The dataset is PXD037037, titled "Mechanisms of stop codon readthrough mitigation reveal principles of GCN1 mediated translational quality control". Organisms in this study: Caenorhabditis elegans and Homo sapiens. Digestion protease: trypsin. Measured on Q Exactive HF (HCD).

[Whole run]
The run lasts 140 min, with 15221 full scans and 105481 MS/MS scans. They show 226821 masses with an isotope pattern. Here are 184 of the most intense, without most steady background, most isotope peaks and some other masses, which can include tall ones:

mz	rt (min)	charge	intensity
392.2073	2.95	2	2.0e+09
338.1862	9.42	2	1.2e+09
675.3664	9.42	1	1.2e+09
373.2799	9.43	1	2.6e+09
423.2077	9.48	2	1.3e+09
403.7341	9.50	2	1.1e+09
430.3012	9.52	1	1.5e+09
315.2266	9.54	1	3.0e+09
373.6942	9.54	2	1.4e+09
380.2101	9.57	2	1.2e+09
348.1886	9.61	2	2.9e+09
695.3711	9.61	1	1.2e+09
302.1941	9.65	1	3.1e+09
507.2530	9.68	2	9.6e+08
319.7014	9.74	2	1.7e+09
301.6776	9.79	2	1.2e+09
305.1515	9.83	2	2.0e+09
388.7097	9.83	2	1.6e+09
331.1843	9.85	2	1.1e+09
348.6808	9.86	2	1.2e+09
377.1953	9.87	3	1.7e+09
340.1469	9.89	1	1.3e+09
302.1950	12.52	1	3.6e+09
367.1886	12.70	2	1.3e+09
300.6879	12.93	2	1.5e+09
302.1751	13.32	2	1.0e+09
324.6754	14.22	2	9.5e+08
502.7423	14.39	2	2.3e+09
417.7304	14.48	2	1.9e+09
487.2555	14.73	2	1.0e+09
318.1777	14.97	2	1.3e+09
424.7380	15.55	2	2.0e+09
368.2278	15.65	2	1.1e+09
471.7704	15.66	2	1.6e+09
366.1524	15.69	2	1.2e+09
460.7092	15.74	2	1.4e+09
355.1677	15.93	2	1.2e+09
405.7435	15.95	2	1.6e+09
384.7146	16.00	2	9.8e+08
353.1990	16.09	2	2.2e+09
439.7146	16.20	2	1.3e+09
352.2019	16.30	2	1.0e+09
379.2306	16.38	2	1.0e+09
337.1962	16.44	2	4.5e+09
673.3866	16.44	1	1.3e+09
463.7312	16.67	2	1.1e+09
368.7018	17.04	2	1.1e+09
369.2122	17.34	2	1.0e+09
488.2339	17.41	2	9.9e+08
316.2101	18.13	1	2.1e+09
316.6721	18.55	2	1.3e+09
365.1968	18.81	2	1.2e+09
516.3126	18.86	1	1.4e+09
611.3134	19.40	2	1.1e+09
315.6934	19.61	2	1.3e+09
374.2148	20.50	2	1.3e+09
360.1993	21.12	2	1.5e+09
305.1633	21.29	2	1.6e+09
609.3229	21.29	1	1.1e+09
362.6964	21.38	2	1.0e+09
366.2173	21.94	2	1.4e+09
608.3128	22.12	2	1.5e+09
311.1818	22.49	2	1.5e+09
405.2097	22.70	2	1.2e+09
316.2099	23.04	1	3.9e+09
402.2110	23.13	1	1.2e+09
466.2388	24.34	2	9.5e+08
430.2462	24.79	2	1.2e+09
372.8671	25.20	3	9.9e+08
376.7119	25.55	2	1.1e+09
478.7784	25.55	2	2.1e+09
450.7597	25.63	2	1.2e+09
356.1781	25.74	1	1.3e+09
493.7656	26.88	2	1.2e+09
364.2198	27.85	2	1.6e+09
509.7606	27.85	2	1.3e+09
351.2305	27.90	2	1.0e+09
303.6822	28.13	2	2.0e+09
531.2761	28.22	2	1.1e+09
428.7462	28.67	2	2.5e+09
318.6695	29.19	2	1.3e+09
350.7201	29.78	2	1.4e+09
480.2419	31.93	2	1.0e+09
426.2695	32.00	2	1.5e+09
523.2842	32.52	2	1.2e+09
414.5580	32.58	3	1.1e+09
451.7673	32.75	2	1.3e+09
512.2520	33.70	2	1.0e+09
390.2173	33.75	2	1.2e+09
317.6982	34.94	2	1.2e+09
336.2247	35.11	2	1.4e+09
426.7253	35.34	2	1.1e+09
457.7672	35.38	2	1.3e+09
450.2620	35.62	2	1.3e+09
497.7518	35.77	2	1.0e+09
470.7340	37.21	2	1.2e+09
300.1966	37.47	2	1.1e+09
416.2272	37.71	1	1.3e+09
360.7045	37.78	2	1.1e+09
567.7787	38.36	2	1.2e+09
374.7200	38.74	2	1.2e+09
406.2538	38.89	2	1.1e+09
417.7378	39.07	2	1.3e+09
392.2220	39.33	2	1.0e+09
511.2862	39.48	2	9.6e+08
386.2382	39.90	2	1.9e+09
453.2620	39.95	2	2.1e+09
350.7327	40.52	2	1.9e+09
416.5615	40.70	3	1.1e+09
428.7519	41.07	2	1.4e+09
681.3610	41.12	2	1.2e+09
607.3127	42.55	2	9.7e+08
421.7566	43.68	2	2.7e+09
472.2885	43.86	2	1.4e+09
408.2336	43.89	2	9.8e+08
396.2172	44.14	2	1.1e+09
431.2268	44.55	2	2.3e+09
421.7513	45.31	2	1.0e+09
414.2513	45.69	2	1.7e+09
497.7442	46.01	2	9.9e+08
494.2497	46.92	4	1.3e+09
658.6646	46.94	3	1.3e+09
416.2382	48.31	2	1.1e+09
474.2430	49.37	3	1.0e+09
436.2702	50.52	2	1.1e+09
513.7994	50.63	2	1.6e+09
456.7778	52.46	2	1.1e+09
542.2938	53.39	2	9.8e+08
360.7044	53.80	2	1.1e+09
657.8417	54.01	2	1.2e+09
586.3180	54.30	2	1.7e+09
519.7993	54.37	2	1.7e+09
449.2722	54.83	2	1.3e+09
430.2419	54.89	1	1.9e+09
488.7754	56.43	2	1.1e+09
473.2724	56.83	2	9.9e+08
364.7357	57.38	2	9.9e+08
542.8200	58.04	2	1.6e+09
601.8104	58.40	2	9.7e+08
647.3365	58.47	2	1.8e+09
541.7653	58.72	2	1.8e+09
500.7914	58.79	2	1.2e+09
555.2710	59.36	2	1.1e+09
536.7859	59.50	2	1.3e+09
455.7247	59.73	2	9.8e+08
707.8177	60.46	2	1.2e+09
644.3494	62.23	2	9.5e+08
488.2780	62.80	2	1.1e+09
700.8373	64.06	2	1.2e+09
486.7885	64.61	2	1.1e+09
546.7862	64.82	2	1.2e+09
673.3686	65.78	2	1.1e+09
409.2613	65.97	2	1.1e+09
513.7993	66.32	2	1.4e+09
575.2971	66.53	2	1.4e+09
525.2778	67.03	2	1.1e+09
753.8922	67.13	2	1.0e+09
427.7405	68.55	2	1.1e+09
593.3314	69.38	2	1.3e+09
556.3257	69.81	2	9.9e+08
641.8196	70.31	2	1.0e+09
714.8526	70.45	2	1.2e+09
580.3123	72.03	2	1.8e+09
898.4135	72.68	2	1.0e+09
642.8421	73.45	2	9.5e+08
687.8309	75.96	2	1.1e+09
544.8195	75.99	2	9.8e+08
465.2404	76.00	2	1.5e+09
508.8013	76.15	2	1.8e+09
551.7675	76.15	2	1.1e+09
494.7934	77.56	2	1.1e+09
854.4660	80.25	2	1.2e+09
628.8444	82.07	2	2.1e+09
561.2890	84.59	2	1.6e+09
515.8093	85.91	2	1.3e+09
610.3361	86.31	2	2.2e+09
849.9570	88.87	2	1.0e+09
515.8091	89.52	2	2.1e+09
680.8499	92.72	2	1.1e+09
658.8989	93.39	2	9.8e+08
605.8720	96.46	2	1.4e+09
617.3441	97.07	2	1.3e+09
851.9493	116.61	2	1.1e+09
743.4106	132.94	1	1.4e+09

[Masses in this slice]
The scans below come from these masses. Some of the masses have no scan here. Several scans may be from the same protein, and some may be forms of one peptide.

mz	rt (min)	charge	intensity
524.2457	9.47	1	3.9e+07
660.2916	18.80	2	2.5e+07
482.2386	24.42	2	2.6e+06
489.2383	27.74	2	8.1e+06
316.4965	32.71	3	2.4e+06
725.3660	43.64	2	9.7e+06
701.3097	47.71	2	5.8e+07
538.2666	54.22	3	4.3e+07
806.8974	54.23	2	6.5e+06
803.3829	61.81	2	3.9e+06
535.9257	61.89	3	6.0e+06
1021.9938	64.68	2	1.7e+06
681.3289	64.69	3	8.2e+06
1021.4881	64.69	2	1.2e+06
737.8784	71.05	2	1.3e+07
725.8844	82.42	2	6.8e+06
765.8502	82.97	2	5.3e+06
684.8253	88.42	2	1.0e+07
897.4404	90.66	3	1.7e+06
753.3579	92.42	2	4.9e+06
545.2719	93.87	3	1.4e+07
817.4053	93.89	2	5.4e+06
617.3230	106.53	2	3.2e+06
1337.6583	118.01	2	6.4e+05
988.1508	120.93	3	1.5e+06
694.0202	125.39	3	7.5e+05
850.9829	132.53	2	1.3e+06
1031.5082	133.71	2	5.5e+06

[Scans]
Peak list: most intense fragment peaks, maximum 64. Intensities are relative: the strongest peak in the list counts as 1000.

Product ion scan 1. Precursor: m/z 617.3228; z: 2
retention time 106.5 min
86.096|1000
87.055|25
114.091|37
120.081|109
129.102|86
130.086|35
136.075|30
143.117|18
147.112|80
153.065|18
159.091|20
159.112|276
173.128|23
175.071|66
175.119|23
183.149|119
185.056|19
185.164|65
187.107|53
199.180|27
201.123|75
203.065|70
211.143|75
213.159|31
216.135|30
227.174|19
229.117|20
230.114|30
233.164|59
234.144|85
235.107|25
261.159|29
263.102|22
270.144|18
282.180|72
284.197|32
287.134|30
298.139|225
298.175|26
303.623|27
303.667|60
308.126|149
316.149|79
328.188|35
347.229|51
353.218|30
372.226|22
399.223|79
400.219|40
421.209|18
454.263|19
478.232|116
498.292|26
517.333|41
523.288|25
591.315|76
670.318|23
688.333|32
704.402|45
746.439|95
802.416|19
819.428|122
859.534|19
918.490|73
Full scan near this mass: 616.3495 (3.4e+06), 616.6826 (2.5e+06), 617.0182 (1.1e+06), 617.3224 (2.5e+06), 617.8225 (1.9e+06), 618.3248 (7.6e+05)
Putative peptide: LDSVDM[Oxidation]LLPSK
Estimated probability: 0.95
Also possible: none in contention
Source protein: Disks large-associated protein 4 (DLGAP4, Q9Y2H0, Homo sapiens)
Matched peaks:
immonium L/I	86.096
y1-H2O	129.102
y1-NH3	130.086
y1	147.112
internal SV-CO	159.112
internal DS-CO	175.071
internal LP-CO	183.149
internal DS-H2O	185.056
internal SV	187.107
internal LL-CO	199.180
a2	201.123
internal DS	203.065
internal LP	211.143
y2-H2O	216.135
internal LL	227.174
b2	229.117
y2	234.144
b3-H2O	298.139
internal LPS	298.175
b3	316.149
y6	704.402
y7	819.428
y8	918.490

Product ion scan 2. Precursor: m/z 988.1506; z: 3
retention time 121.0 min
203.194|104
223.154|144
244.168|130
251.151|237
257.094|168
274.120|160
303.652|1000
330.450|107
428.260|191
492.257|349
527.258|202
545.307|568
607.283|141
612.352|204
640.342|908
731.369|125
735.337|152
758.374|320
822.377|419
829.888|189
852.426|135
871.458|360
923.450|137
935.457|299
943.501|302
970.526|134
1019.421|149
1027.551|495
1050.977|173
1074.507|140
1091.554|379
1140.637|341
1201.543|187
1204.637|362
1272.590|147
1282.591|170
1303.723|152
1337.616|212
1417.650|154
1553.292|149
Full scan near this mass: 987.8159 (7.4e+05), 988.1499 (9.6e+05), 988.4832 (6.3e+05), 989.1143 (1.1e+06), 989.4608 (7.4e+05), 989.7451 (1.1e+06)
Putative peptide: HLEFLPDSFDAGSNQVLGVLSQDGIM[Oxidation]R selected as M+1
Estimated probability: 0.98
Also possible: none in contention
Source protein: TBC1 domain family member 31 (TBC1D31, Q96DN5, Homo sapiens)
Matched peaks:
a2	223.154
b2	251.151
y4-CH4SO	428.260
y4	492.257
b4	527.258
y5	607.283
a5	612.352
b5	640.342
y6	735.337
y7-CH4SO	758.374
y7	822.377
b15^2+	829.888
b7	852.426
y8-CH4SO	871.458
y8	935.457
y9-CH4SO	970.526
y10-CH4SO	1027.551
y10-NH3	1074.507
y10	1091.554
y11-CH4SO	1140.637
b10	1201.543
y11	1204.637
b11	1272.590
y12	1303.723

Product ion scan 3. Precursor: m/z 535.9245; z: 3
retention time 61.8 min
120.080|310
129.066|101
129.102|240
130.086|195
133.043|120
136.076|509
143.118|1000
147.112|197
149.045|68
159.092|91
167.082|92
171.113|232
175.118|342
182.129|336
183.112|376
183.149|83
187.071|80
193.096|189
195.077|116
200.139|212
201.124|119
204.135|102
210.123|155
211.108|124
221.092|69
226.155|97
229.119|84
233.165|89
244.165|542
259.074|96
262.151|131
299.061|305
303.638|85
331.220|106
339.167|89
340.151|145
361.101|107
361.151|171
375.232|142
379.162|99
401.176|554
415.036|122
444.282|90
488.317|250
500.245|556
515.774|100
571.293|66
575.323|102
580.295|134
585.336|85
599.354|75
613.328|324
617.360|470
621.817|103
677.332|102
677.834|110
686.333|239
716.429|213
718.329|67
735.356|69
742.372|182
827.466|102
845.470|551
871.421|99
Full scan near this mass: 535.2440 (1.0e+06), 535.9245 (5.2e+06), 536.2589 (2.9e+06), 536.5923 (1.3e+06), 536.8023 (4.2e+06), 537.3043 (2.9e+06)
Putative peptide: REDVLEEC[Carbamidomethyl]MSLPK
Estimated probability: 0.99
Also possible: none in contention
Source protein: mRNA export factor GLE1 (GLE1, Q53GS7, Homo sapiens)
Matched peaks:
y1-H2O	129.102
y1-NH3	130.086
immonium C(cam)	133.043
y1	147.112
y2-H2O	226.155
y2	244.165
b3	401.176
y4	444.282
b4	500.245
y5	575.323
a5	585.336
b5	613.328
y6-NH3	718.329
y6	735.356
b6	742.372
b7	871.421

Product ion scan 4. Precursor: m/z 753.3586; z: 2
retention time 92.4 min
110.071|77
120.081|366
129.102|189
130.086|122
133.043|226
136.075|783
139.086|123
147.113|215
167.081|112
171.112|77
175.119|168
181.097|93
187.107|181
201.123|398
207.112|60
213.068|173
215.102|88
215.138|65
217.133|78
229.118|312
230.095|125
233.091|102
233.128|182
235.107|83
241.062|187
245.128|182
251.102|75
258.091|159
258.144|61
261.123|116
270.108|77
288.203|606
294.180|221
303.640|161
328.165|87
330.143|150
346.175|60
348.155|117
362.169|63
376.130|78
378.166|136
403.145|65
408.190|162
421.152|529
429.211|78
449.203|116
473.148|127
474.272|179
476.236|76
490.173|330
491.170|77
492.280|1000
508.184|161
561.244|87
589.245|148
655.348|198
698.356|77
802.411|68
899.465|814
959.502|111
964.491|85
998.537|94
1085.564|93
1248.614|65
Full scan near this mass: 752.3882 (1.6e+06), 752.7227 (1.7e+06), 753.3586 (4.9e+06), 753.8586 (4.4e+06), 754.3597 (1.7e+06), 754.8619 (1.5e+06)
Putative peptide: C[Carbamidomethyl]PYSVPFYPTFK
Estimated probability: 0.99
Also possible: none in contention
Source protein: mRNA export factor GLE1 (GLE1, Q53GS7, Homo sapiens)
Matched peaks:
immonium F	120.081
y1-H2O	129.102
y1-NH3	130.086
a1	133.043
immonium Y	136.075
y1	147.113
internal SV	187.107
internal PF-CO	217.133
a2	230.095
internal YS-H2O	233.091
internal PY-CO	233.128
internal PF	245.128
internal YS	251.102
b2	258.091
internal PY	261.123
y2	294.180
internal PTF-H2O	328.165
internal PYS-H2O	330.143
internal PTF	346.175
internal PYS	348.155
internal YPT	362.169
b3-H2O	403.145
internal PFY	408.190
b3	421.152
y4-H2O	474.272
b4-H2O	490.173
y4	492.280
b4	508.184
b5-H2O	589.245
y5	655.348
y6	802.411
y7	899.465
y8	998.537
y9	1085.564
y10	1248.614

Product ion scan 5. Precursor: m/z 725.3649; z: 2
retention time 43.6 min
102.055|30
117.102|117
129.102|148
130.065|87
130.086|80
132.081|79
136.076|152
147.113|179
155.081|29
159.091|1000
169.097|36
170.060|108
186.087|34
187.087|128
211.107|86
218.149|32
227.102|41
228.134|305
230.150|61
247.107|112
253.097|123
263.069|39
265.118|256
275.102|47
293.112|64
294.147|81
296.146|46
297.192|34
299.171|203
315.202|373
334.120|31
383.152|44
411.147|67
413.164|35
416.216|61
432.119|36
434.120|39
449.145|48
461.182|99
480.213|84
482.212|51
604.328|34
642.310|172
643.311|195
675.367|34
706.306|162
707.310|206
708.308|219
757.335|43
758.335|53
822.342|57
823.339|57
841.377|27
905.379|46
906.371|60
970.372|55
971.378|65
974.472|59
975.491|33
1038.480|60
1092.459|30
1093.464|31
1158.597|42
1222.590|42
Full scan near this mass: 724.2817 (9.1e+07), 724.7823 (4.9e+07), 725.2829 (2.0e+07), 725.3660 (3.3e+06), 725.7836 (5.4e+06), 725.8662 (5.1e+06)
Putative peptide: VQALSEM[Oxidation]ASEQLK
Estimated probability: 0.99
Also possible: none in contention
Source protein: mRNA export factor GLE1 (GLE1, Q53GS7, Homo sapiens)
Matched peaks:
immonium E	102.055
y1-H2O	129.102
y1-NH3	130.086
y1	147.113
b2-NH3	211.107
b2	228.134
b3	299.171
y5	604.328
y6	675.367
b7-NH3	758.335
y9-CH4SO	974.472
y9	1038.480
y11-CH4SO	1158.597
y11	1222.590

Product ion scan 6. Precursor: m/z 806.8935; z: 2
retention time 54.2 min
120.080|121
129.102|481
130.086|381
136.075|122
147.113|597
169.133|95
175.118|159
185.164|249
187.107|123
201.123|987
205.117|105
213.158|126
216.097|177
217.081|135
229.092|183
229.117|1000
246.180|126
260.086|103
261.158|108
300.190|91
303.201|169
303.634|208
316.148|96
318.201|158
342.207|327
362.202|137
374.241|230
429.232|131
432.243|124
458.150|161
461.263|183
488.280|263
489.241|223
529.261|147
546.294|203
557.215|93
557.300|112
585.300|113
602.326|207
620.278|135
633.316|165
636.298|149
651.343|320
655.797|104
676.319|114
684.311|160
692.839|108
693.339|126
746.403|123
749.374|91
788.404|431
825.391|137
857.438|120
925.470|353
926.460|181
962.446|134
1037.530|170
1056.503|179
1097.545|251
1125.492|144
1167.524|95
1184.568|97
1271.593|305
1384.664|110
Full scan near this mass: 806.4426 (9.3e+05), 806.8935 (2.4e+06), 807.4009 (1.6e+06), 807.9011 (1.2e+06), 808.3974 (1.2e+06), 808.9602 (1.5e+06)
Putative peptide: DLLSQMHHYNAGVK
Estimated probability: 0.99
Also possible: none in contention
Source protein: Testis-expressed protein 10 (TEX10, Q9NXF1, Homo sapiens)
Matched peaks:
y1-H2O	129.102
y1-NH3	130.086
immonium Y	136.075
y1	147.113
a2	201.123
internal SQ	216.097
b2	229.117
y2	246.180
y3	303.201
b3	342.207
y4	374.241
b4	429.232
y5	488.280
b5	557.300
b10^2+	620.278
y11^2+	636.298
y6	651.343
b11^2+	655.797
b12^2+	684.311
y12^2+	692.839
y12^2+ isotope	693.339
y13^2+	749.374
y7	788.404
b7	825.391
y8	925.470
b8	962.446
y9	1056.503
y10-NH3	1167.524
y10	1184.568
y11	1271.593
y12	1384.664

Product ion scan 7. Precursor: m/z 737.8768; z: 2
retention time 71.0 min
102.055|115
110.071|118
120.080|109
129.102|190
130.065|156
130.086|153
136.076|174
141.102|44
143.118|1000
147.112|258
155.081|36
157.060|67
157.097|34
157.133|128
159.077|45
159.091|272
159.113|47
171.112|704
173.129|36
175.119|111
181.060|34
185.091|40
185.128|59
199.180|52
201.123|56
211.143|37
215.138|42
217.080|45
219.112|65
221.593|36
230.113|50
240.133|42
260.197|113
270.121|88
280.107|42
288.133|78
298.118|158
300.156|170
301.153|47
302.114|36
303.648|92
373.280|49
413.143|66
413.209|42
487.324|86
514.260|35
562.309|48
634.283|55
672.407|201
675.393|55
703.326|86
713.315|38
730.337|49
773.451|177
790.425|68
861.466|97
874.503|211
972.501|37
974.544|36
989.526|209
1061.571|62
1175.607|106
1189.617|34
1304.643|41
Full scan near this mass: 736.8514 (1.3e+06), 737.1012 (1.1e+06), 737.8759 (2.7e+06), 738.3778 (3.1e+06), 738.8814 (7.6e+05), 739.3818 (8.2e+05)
Putative peptide: AVEWDTTGQNLIK
Estimated probability: 0.99
Also possible: none in contention
Source protein: TBC1 domain family member 31 (TBC1D31, Q96DN5, Homo sapiens)
Matched peaks:
immonium E	102.055
y1-H2O	129.102
y1-NH3	130.086
a2	143.118
y1	147.112
internal TG	159.077
immonium W	159.091
b2	171.112
internal DT	217.080
y2	260.197
b3	300.156
internal WD	302.114
y3	373.280
y4	487.324
y6	672.407
y7	773.451
y8	874.503
y9-NH3	972.501
y9	989.526
y10	1175.607
y11	1304.643

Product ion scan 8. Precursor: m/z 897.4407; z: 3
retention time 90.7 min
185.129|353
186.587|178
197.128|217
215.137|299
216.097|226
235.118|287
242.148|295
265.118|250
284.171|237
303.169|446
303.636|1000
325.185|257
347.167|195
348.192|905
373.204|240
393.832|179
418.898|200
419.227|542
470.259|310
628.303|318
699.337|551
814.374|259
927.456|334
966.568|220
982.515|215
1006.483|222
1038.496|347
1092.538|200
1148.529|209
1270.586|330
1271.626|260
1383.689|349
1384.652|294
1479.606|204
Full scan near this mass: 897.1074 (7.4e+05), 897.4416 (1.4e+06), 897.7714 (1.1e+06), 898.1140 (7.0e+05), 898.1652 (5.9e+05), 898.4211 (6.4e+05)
Putative peptide: ALYALQEEM[Oxidation]LQLSQQLDASEQHK selected as M+1
Estimated probability: 0.90
Also possible: none in contention
Source protein: mRNA export factor GLE1 (GLE1, Q53GS7, Homo sapiens)
Matched peaks:
b2	185.129
internal SQ	216.097
internal LQ	242.148
y2	284.171
b3	348.192
b4	419.227
y5	628.303
y6	699.337
y7	814.374
y8	927.456
y17-H2O^2+	1006.483
y9-NH3	1038.496
y11	1270.586
y12	1383.689

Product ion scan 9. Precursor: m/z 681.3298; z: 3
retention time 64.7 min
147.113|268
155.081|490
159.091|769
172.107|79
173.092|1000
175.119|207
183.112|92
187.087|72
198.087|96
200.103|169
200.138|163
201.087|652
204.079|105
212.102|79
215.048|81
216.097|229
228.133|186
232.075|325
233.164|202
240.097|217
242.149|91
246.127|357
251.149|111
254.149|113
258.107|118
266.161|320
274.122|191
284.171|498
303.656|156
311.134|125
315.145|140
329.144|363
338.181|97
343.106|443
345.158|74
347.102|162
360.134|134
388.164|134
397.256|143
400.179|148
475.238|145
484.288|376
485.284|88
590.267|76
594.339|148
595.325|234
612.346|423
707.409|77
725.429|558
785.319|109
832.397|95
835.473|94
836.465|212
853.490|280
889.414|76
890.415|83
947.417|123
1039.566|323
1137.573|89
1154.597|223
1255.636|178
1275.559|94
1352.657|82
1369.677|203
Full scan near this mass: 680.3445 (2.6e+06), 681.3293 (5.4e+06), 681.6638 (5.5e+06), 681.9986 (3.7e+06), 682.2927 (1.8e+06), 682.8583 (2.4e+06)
Putative peptide: AEQAC[Carbamidomethyl]LNTDWQIQSLHK
Estimated probability: 0.99
Also possible: none in contention
Source protein: TBC1 domain family member 31 (TBC1D31, Q96DN5, Homo sapiens)
Matched peaks:
y1	147.113
immonium W	159.091
internal QA-CO	172.107
a2	173.092
internal NT-H2O	198.087
internal QA	200.103
internal LN-CO	200.138
b2	201.087
internal AC[Carbamidomethyl]-CO	204.079
internal NT	216.097
internal LN	228.133
internal AC[Carbamidomethyl]	232.075
internal EQ-H2O	240.097
internal QI	242.149
internal C[Carbamidomethyl]L-CO	246.127
internal LH	251.149
internal EQ	258.107
y2-H2O	266.161
internal C[Carbamidomethyl]L	274.122
y2	284.171
b3-H2O	311.134
internal WQ	315.145
b3	329.144
internal SLH	338.181
internal AC[Carbamidomethyl]L	345.158
internal QAC[Carbamidomethyl]	360.134
internal C[Carbamidomethyl]LN	388.164
y3	397.256
b4	400.179
y4	484.288
y5-H2O	594.339
y5-NH3	595.325
y5	612.346
y6-H2O	707.409
y6	725.429
y7-H2O	835.473
y7-NH3	836.465
y7	853.490
y8	1039.566
y9-NH3	1137.573
y9	1154.597
y10	1255.636
y11-NH3	1352.657
y11	1369.677

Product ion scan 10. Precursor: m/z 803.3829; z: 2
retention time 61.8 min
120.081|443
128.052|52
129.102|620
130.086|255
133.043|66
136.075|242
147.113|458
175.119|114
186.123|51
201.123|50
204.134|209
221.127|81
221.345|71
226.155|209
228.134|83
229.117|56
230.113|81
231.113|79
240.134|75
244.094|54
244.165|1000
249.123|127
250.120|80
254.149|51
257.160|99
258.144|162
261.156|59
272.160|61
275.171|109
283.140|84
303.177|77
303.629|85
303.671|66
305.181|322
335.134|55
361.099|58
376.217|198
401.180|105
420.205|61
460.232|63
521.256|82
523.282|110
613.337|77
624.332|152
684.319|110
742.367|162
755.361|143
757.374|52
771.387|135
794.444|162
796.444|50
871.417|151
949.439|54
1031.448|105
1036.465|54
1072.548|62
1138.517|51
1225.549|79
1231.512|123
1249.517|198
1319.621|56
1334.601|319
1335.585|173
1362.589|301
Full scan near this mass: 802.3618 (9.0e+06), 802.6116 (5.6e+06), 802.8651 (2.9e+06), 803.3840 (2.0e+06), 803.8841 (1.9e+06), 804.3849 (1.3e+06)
Same neutral mass as scan 3, in a different charge state and at about the same time. Shared peaks include that scan's b3, b5, b6, b7, y1 and y2.
Putative peptide: REDVLEEC[Carbamidomethyl]MSLPK
Estimated probability: 0.99
Also possible: none in contention
Source protein: mRNA export factor GLE1 (GLE1, Q53GS7, Homo sapiens)
Matched peaks:
y1-H2O	129.102
y1-NH3	130.086
immonium C(cam)	133.043
y1	147.113
y2-H2O	226.155
y2	244.165
b3	401.180
b5	613.337
b6	742.367
b7	871.417
b8	1031.448
b10-H2O	1231.512
b10	1249.517
a11	1334.601
b11	1362.589

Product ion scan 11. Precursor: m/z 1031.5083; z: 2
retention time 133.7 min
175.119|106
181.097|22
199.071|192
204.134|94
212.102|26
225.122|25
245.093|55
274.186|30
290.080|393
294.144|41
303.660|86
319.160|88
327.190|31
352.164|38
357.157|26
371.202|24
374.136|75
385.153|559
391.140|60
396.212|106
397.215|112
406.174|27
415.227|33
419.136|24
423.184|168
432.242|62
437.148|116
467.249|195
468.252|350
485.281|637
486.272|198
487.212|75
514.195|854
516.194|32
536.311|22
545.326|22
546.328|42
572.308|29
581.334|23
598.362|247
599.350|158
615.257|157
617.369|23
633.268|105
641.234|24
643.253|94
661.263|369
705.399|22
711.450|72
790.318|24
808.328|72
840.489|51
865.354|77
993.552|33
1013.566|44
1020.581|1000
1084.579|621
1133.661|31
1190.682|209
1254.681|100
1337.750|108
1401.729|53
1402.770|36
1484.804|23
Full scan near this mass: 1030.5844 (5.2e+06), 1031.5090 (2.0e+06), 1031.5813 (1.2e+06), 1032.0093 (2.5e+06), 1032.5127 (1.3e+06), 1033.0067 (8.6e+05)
Putative peptide: [Gln->pyro-Glu]-QLC[Carbamidomethyl]EFFGIPM[Oxidation]EILPNVR
Estimated probability: 0.99
Also possible: none in contention
Source protein: Glycerol kinase (GK, P32189, Homo sapiens)
Matched peaks:
y1	175.119
internal PN	212.102
b2	225.122
internal PM[Oxidation]	245.093
y2	274.186
internal C[Carbamidomethyl]E	290.080
internal FFG	352.164
a3	357.157
y3-NH3	371.202
internal PM[Oxidation]E	374.136
b3	385.153
internal C[Carbamidomethyl]EF-H2O	419.136
internal C[Carbamidomethyl]EF	437.148
y4-NH3	468.252
y4	485.281
b4	514.195
y5-NH3	581.334
y5	598.362
a5	633.268
b5-H2O	643.253
b5	661.263
y6	711.450
b6-H2O	790.318
b6	808.328
y7	840.489
b7	865.354
y9-CH4SO	1020.581
y9	1084.579
y10-CH4SO	1133.661
y11-CH4SO	1190.682
y11	1254.681
y12-CH4SO	1337.750

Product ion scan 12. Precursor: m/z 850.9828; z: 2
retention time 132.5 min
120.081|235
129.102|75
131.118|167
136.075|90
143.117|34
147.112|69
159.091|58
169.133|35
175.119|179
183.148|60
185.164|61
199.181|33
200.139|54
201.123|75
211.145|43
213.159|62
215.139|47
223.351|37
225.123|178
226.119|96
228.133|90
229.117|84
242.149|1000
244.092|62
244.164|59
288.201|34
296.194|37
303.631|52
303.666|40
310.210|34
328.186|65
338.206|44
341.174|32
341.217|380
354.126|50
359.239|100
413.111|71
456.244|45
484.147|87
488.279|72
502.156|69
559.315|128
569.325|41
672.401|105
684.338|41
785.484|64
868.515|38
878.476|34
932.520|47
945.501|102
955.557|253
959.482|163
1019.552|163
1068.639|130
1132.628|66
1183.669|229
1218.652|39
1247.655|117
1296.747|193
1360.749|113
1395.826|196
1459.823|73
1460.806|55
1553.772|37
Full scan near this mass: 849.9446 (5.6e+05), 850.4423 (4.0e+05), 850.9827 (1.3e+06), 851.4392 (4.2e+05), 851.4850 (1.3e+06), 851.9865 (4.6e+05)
Putative peptide: IQVIDISM[Oxidation]ILAEAIR
Estimated probability: 0.99
Also possible: none in contention
Source protein: Ribose-phosphate pyrophosphokinase 1 (PRPS1, P60891, Homo sapiens) (or a close relative)
Matched peaks:
y1	175.119
internal VI-CO	185.164
internal QV-CO	200.139
internal IS	201.123
internal VI	213.159
b2-NH3	225.123
internal QV	228.133
internal ID	229.117
b2	242.149
y2	288.201
internal VID	328.186
b3	341.217
y3	359.239
internal QVID	456.244
y4	488.279
y5	559.315
b5	569.325
y6	672.401
y7	785.484
y8	932.520
y9-CH4SO	955.557
y9	1019.552
y10-CH4SO	1068.639
y10	1132.628
y11-CH4SO	1183.669
y11	1247.655
y12-CH4SO	1296.747
y12	1360.749
y13	1459.823

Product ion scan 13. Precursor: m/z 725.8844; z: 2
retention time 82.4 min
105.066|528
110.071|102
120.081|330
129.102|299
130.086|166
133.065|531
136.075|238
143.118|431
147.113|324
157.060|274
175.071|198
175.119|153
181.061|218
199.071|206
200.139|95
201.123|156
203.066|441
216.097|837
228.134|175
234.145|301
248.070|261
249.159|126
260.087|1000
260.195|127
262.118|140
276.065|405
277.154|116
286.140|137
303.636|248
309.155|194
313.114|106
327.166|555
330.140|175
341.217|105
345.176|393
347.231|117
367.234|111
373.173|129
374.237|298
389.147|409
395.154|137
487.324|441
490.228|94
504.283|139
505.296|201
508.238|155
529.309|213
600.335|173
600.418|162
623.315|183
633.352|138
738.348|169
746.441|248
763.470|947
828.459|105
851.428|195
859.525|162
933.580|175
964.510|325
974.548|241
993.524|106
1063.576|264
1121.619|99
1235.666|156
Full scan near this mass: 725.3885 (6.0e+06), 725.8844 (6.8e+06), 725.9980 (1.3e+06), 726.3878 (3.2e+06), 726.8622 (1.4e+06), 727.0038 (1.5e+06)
Putative peptide: SQNFDILQSAISK
Estimated probability: 0.90
Also possible: none in contention
Source protein: Testis-expressed protein 10 (TEX10, Q9NXF1, Homo sapiens)
Matched peaks:
immonium F	120.081
y1-H2O	129.102
y1-NH3	130.086
y1	147.113
b2-NH3	199.071
b2	216.097
y2	234.145
b3-NH3	313.114
b3	330.140
y3	347.231
internal NFDI	490.228
y5	505.296
y6	633.352
y7	746.441
y8	859.525
y9	974.548
y10	1121.619
y11	1235.666

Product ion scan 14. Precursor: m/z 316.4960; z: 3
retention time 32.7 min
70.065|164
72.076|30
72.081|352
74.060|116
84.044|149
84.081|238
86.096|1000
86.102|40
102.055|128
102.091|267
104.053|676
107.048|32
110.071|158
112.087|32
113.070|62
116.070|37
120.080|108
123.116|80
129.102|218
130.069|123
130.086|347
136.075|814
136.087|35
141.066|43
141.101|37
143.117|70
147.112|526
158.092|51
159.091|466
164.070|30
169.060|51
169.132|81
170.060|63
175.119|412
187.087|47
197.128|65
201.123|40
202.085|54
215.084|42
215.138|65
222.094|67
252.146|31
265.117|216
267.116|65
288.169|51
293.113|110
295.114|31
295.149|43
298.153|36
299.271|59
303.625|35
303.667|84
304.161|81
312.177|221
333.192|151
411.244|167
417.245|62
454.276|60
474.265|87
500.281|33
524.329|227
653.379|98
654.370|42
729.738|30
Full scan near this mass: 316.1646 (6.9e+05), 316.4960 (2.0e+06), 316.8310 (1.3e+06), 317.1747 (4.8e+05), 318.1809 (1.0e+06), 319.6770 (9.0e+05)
Putative peptide: MYELVHR
Estimated probability: 0.98
Also possible: none in contention
Source protein: mRNA export factor GLE1 (GLE1, Q53GS7, Homo sapiens)
Matched peaks:
immonium V	72.081
immonium E-H2O	84.044
immonium L/I	86.096
immonium E	102.055
immonium M	104.053
immonium H	110.071
immonium R-NH3	112.087
immonium Y	136.075
y1-NH3	158.092
y1	175.119
internal YE-CO	265.117
a2	267.116
internal YE	293.113
b2	295.114
y2-NH3	295.149
y2	312.177
y3	411.244
y4	524.329
y5	653.379

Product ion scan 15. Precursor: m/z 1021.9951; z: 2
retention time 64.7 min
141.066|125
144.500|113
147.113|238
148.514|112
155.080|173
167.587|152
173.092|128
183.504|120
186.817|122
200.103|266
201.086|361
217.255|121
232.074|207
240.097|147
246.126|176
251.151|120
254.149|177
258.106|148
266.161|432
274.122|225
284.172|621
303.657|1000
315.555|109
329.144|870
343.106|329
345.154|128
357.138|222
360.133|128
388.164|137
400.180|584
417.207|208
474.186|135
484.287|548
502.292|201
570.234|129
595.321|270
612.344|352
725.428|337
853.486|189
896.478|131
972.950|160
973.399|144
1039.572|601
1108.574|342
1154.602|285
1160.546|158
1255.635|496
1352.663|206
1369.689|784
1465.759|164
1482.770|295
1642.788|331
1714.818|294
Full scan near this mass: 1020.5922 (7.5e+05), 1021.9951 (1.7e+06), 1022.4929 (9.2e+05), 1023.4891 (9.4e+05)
Putative peptide: AEQAC[Carbamidomethyl]LNTDWQIQSLHK selected as M+1
Estimated probability: 0.99
Also possible: none in contention
Source protein: TBC1 domain family member 31 (TBC1D31, Q96DN5, Homo sapiens)
Matched peaks:
y1	147.113
a2	173.092
internal QA	200.103
b2	201.086
internal AC[Carbamidomethyl]	232.074
internal EQ-H2O	240.097
internal C[Carbamidomethyl]L-CO	246.126
internal LH	251.151
internal EQ	258.106
y2-H2O	266.161
internal C[Carbamidomethyl]L	274.122
y2	284.172
b3	329.144
internal QAC[Carbamidomethyl]	360.133
internal C[Carbamidomethyl]LN	388.164
b4	400.180
y4	484.287
y5-NH3	595.321
y5	612.344
y6	725.428
y7	853.486
y8	1039.572
y9	1154.602
y10	1255.635
y11-NH3	1352.663
y11	1369.689
y12-NH3	1465.759
y12	1482.770
y13	1642.788

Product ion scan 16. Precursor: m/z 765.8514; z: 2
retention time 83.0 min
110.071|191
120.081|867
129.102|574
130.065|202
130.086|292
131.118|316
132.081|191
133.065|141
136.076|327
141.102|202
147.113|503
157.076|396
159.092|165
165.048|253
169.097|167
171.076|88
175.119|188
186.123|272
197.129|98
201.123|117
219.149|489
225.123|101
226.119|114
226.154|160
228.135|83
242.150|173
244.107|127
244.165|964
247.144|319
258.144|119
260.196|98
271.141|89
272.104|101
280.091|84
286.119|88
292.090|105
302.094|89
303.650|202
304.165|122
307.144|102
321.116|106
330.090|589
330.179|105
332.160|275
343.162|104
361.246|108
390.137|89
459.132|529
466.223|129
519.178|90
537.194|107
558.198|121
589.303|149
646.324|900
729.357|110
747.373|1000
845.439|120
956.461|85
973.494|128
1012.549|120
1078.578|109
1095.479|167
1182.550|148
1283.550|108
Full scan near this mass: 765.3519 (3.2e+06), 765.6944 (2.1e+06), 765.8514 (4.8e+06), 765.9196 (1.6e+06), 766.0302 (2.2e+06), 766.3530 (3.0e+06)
Putative peptide: C[Pyro-carbamidomethyl]WEVQDSGQTIPK
Estimated probability: 0.75
Also possible: another sequence or form (0.25)
Source protein: mRNA export factor RAE1 (RAE1, P78406, Homo sapiens), if the peptide is right
Matched peaks:
y1-H2O	129.102
y1-NH3	130.086
y1	147.113
immonium W	159.092
y2-H2O	226.154
y2	244.165
a2	302.094
b2	330.090
internal VQD	343.162
b3	459.132
b4	558.198
y8	845.439
y9-NH3	956.461
y9	973.494

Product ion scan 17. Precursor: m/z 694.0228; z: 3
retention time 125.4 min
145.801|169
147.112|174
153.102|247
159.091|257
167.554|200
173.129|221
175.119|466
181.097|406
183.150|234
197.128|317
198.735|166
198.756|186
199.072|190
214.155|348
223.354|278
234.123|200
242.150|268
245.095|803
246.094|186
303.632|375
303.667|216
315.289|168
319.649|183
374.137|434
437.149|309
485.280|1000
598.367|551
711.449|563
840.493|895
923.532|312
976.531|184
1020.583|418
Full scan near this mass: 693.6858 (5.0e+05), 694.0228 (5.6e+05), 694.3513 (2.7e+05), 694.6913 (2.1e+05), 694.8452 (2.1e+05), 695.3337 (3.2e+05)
Putative peptide: QLC[Carbamidomethyl]EFFGIPM[Oxidation]EILPNVR selected as M+1
Estimated probability: 0.90
Also possible: none in contention
Source protein: Glycerol kinase (GK, P32189, Homo sapiens)
Matched peaks:
y1	175.119
a2	214.155
b2	242.150
internal PM[Oxidation]E	374.137
internal C[Carbamidomethyl]EF	437.149
y4	485.280
y5	598.367
y6	711.449
y7	840.493
y8-CH4SO	923.532
y9-CH4SO	1020.583

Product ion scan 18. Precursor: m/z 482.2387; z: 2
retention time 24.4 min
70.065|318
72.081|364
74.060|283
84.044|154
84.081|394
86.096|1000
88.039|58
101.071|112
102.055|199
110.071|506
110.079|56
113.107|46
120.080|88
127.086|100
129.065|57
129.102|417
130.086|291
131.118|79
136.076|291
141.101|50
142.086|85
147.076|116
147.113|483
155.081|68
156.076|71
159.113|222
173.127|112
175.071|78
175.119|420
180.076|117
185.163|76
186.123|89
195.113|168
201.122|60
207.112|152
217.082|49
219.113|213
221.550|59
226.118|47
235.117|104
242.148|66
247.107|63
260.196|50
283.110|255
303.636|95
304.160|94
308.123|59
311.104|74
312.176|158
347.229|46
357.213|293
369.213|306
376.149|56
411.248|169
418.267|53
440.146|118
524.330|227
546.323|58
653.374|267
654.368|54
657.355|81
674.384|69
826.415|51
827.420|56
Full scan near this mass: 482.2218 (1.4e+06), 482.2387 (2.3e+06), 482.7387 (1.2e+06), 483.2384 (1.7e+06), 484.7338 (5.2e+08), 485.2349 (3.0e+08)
Compared with scan 14, the neutral mass is about 16.00 Da heavier. Recurring here: that scan's y1, y2, y3, y4 and y5. Shifted by that mass: scan 14's b2 to 311.104.
Putative peptide: M[Oxidation]YELVHR
Estimated probability: 0.99
Also possible: none in contention
Source protein: mRNA export factor GLE1 (GLE1, Q53GS7, Homo sapiens)
Matched peaks:
immonium V	72.081
immonium E-H2O	84.044
immonium L/I	86.096
immonium E	102.055
immonium H	110.071
immonium Y	136.076
y1	175.119
b2-CH4SO	247.107
a2	283.110
b2	311.104
y2	312.176
b3-CH4SO	376.149
y3	411.248
b3	440.146
y4	524.330
y5	653.374

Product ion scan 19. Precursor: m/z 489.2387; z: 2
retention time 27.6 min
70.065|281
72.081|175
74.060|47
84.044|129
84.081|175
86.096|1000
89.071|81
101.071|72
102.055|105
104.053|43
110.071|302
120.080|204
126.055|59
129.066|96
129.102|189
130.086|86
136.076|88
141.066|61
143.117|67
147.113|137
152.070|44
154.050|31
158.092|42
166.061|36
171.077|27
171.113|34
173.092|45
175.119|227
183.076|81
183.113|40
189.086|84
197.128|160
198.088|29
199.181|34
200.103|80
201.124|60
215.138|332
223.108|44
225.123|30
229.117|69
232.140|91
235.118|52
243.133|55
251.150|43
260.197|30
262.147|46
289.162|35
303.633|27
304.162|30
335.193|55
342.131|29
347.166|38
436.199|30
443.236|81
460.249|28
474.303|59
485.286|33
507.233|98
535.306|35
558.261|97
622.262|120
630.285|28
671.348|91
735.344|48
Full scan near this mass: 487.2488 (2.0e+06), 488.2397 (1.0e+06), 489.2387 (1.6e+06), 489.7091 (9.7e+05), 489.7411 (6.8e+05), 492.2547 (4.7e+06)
Putative peptide: EILDAM[Oxidation]NR
Estimated probability: 0.99
Also possible: none in contention
Source protein: Glycerol kinase (GK, P32189, Homo sapiens) (or a close relative)
Matched peaks:
immonium E-H2O	84.044
immonium L/I	86.096
a1	102.055
immonium M	104.053
y1-NH3	158.092
y1	175.119
a2	215.138
b2-H2O	225.123
b2	243.133
y2	289.162
y3	436.199
y4-CH4SO	443.236
y4	507.233
y5-CH4SO	558.261
y5	622.262
y6-CH4SO	671.348
y6	735.344

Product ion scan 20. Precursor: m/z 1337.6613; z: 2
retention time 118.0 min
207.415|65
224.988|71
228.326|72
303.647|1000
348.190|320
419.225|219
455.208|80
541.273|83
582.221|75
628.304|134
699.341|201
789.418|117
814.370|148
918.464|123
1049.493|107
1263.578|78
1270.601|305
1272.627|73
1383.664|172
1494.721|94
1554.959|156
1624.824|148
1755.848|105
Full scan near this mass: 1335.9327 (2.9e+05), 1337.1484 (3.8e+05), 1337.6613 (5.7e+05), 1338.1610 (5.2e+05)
Putative peptide: ALYALQEEMLQLSQQLDASEQHK selected as M+1
Estimated probability: 0.99
Also possible: none in contention
Source protein: mRNA export factor GLE1 (GLE1, Q53GS7, Homo sapiens)
Matched peaks:
b3	348.190
b4	419.225
y4	541.273
y5	628.304
y6	699.341
b7	789.418
y7	814.370
b8	918.464
b9	1049.493
y11	1270.601
b11-H2O	1272.627
y12	1383.664
y13-NH3	1494.721
y14	1624.824
y15	1755.848

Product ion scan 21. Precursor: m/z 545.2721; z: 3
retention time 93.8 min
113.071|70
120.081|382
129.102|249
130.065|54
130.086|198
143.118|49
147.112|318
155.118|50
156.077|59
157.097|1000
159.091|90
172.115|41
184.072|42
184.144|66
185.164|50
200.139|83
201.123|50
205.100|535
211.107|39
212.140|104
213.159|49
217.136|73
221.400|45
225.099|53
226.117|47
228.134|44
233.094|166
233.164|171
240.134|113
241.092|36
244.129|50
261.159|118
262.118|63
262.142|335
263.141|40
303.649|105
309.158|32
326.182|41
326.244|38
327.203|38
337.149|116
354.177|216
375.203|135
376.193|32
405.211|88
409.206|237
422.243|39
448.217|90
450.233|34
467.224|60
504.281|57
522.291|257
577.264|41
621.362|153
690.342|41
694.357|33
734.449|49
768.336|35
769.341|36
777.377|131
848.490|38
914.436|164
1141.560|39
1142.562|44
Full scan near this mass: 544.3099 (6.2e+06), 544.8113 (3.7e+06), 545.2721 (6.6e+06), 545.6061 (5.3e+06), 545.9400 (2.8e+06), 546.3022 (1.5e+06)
Putative peptide: TMLFNIHSLEWDK
Estimated probability: 0.99
Also possible: none in contention
Source protein: Glycerol kinase (GK, P32189, Homo sapiens) (or a close relative)
Matched peaks:
immonium F	120.081
y1-H2O	129.102
y1-NH3	130.086
y1	147.112
immonium W	159.091
a2	205.100
b2	233.094
y2-H2O	244.129
y2	262.142
internal LFN	375.203
y3	448.217
internal HSLE	467.224
y4	577.264
y5	690.342
y6	777.377
y7	914.436
y9	1141.560
y9 isotope	1142.562

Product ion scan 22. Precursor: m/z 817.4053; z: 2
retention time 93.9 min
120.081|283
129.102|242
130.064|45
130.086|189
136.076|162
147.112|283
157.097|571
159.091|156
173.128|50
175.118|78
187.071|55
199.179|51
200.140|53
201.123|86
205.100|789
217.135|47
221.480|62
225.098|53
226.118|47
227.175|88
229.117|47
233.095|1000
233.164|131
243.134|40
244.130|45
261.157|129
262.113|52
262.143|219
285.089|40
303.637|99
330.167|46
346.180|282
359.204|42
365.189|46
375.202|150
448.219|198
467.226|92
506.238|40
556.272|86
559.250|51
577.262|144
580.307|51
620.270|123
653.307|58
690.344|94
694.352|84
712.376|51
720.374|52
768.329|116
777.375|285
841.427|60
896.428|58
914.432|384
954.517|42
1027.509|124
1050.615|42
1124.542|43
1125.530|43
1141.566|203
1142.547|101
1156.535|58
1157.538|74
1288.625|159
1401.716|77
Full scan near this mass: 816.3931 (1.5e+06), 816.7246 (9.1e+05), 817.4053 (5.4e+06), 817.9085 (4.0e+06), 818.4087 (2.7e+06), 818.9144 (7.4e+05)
The same neutral mass as scan 21, in a different charge state and at about the same time. The peaks in common include scan 21's y1, y2, y3, y4, y5, y6, y7 and y9.
Putative peptide: TMLFNIHSLEWDK
Estimated probability: 0.99
Also possible: none in contention
Source protein: Glycerol kinase (GK, P32189, Homo sapiens) (or a close relative)
Matched peaks:
immonium F	120.081
y1-H2O	129.102
y1-NH3	130.086
y1	147.112
immonium W	159.091
internal SL-CO	173.128
internal SL	201.123
a2	205.100
internal HS	225.098
b2	233.095
internal LF-CO	233.164
internal LE	243.134
y2-H2O	244.130
internal LF	261.157
y2	262.143
internal SLE	330.167
b3	346.180
internal LFN	375.202
y3	448.219
internal HSLE	467.226
y4-H2O	559.250
y4	577.262
y5	690.344
b6	720.374
y6	777.375
y7-H2O	896.428
y7	914.432
y8	1027.509
y9-NH3	1124.542
y9	1141.566
y10	1288.625
y11	1401.716

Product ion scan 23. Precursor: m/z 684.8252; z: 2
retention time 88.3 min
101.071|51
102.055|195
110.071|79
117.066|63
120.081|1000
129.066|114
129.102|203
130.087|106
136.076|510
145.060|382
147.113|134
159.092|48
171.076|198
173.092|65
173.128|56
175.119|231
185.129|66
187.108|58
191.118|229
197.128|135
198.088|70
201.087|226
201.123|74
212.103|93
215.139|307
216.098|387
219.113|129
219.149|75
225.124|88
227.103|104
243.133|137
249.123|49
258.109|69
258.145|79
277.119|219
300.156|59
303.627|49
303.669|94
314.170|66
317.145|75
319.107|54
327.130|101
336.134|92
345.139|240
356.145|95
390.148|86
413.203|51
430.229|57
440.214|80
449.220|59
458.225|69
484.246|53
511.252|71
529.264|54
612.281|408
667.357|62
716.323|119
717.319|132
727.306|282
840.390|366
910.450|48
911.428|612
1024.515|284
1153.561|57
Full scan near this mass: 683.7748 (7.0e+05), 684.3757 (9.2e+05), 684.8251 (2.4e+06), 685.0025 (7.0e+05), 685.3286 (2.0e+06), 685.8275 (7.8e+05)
Putative peptide: not identified

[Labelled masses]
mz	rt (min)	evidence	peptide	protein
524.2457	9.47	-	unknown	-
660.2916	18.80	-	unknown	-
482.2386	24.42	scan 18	M[Oxidation]YELVHR	GLE1
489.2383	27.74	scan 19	EILDAM[Oxidation]NR	GK (or a close relative)
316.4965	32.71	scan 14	MYELVHR	GLE1
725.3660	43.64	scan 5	VQALSEM[Oxidation]ASEQLK	GLE1
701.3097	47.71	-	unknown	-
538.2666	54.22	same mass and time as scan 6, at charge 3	DLLSQMHHYNAGVK	TEX10
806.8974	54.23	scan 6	DLLSQMHHYNAGVK	TEX10
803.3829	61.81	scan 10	REDVLEEC[Carbamidomethyl]MSLPK	GLE1
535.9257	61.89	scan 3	REDVLEEC[Carbamidomethyl]MSLPK	GLE1
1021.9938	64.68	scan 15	AEQAC[Carbamidomethyl]LNTDWQIQSLHK selected as M+1	TBC1D31
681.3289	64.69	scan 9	AEQAC[Carbamidomethyl]LNTDWQIQSLHK	TBC1D31
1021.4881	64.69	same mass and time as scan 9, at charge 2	AEQAC[Carbamidomethyl]LNTDWQIQSLHK	TBC1D31
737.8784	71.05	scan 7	AVEWDTTGQNLIK	TBC1D31
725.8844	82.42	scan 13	SQNFDILQSAISK	TEX10
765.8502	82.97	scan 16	C[Pyro-carbamidomethyl]WEVQDSGQTIPK (uncertain)	RAE1, if the peptide is right
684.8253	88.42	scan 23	unknown	-
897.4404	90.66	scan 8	ALYALQEEM[Oxidation]LQLSQQLDASEQHK selected as M+1	GLE1
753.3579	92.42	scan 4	C[Carbamidomethyl]PYSVPFYPTFK	GLE1
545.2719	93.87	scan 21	TMLFNIHSLEWDK	GK (or a close relative)
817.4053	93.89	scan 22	TMLFNIHSLEWDK	GK (or a close relative)
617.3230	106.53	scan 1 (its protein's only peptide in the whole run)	LDSVDM[Oxidation]LLPSK	DLGAP4 (rests on one peptide)
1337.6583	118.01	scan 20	ALYALQEEMLQLSQQLDASEQHK selected as M+1	GLE1
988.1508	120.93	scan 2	HLEFLPDSFDAGSNQVLGVLSQDGIM[Oxidation]R selected as M+1	TBC1D31
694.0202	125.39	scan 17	QLC[Carbamidomethyl]EFFGIPM[Oxidation]EILPNVR selected as M+1	GK
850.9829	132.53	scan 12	IQVIDISM[Oxidation]ILAEAIR	PRPS1 (or a close relative)
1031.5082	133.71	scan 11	[Gln->pyro-Glu]-QLC[Carbamidomethyl]EFFGIPM[Oxidation]EILPNVR	GK

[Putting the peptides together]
- Scans 2, 7, 9 and 15: 3 peptides of TBC1 domain family member 31 (TBC1D31, Q96DN5, Homo sapiens). These scans cover residues 263-289, 889-905 and 1029-1041 of its 1066 residues.
- Scans 3, 4, 5, 8, 10, 14, 18 and 20: 5 peptides of mRNA export factor GLE1 (GLE1, Q53GS7, Homo sapiens). These scans cover residues 32-44, 134-140, 158-170, 247-269 and 528-539 of its 698 residues.
- Scans 6 and 13: 2 peptides of Testis-expressed protein 10 (TEX10, Q9NXF1, Homo sapiens). These scans cover residues 61-74 and 747-759 of its 929 residues.
- Scans 11, 17, 19, 21 and 22: 3 peptides of Glycerol kinase (GK, P32189, Homo sapiens). These scans cover residues 205-234 and 412-419 of its 559 residues. 2 of the peptides could also come from a close relative.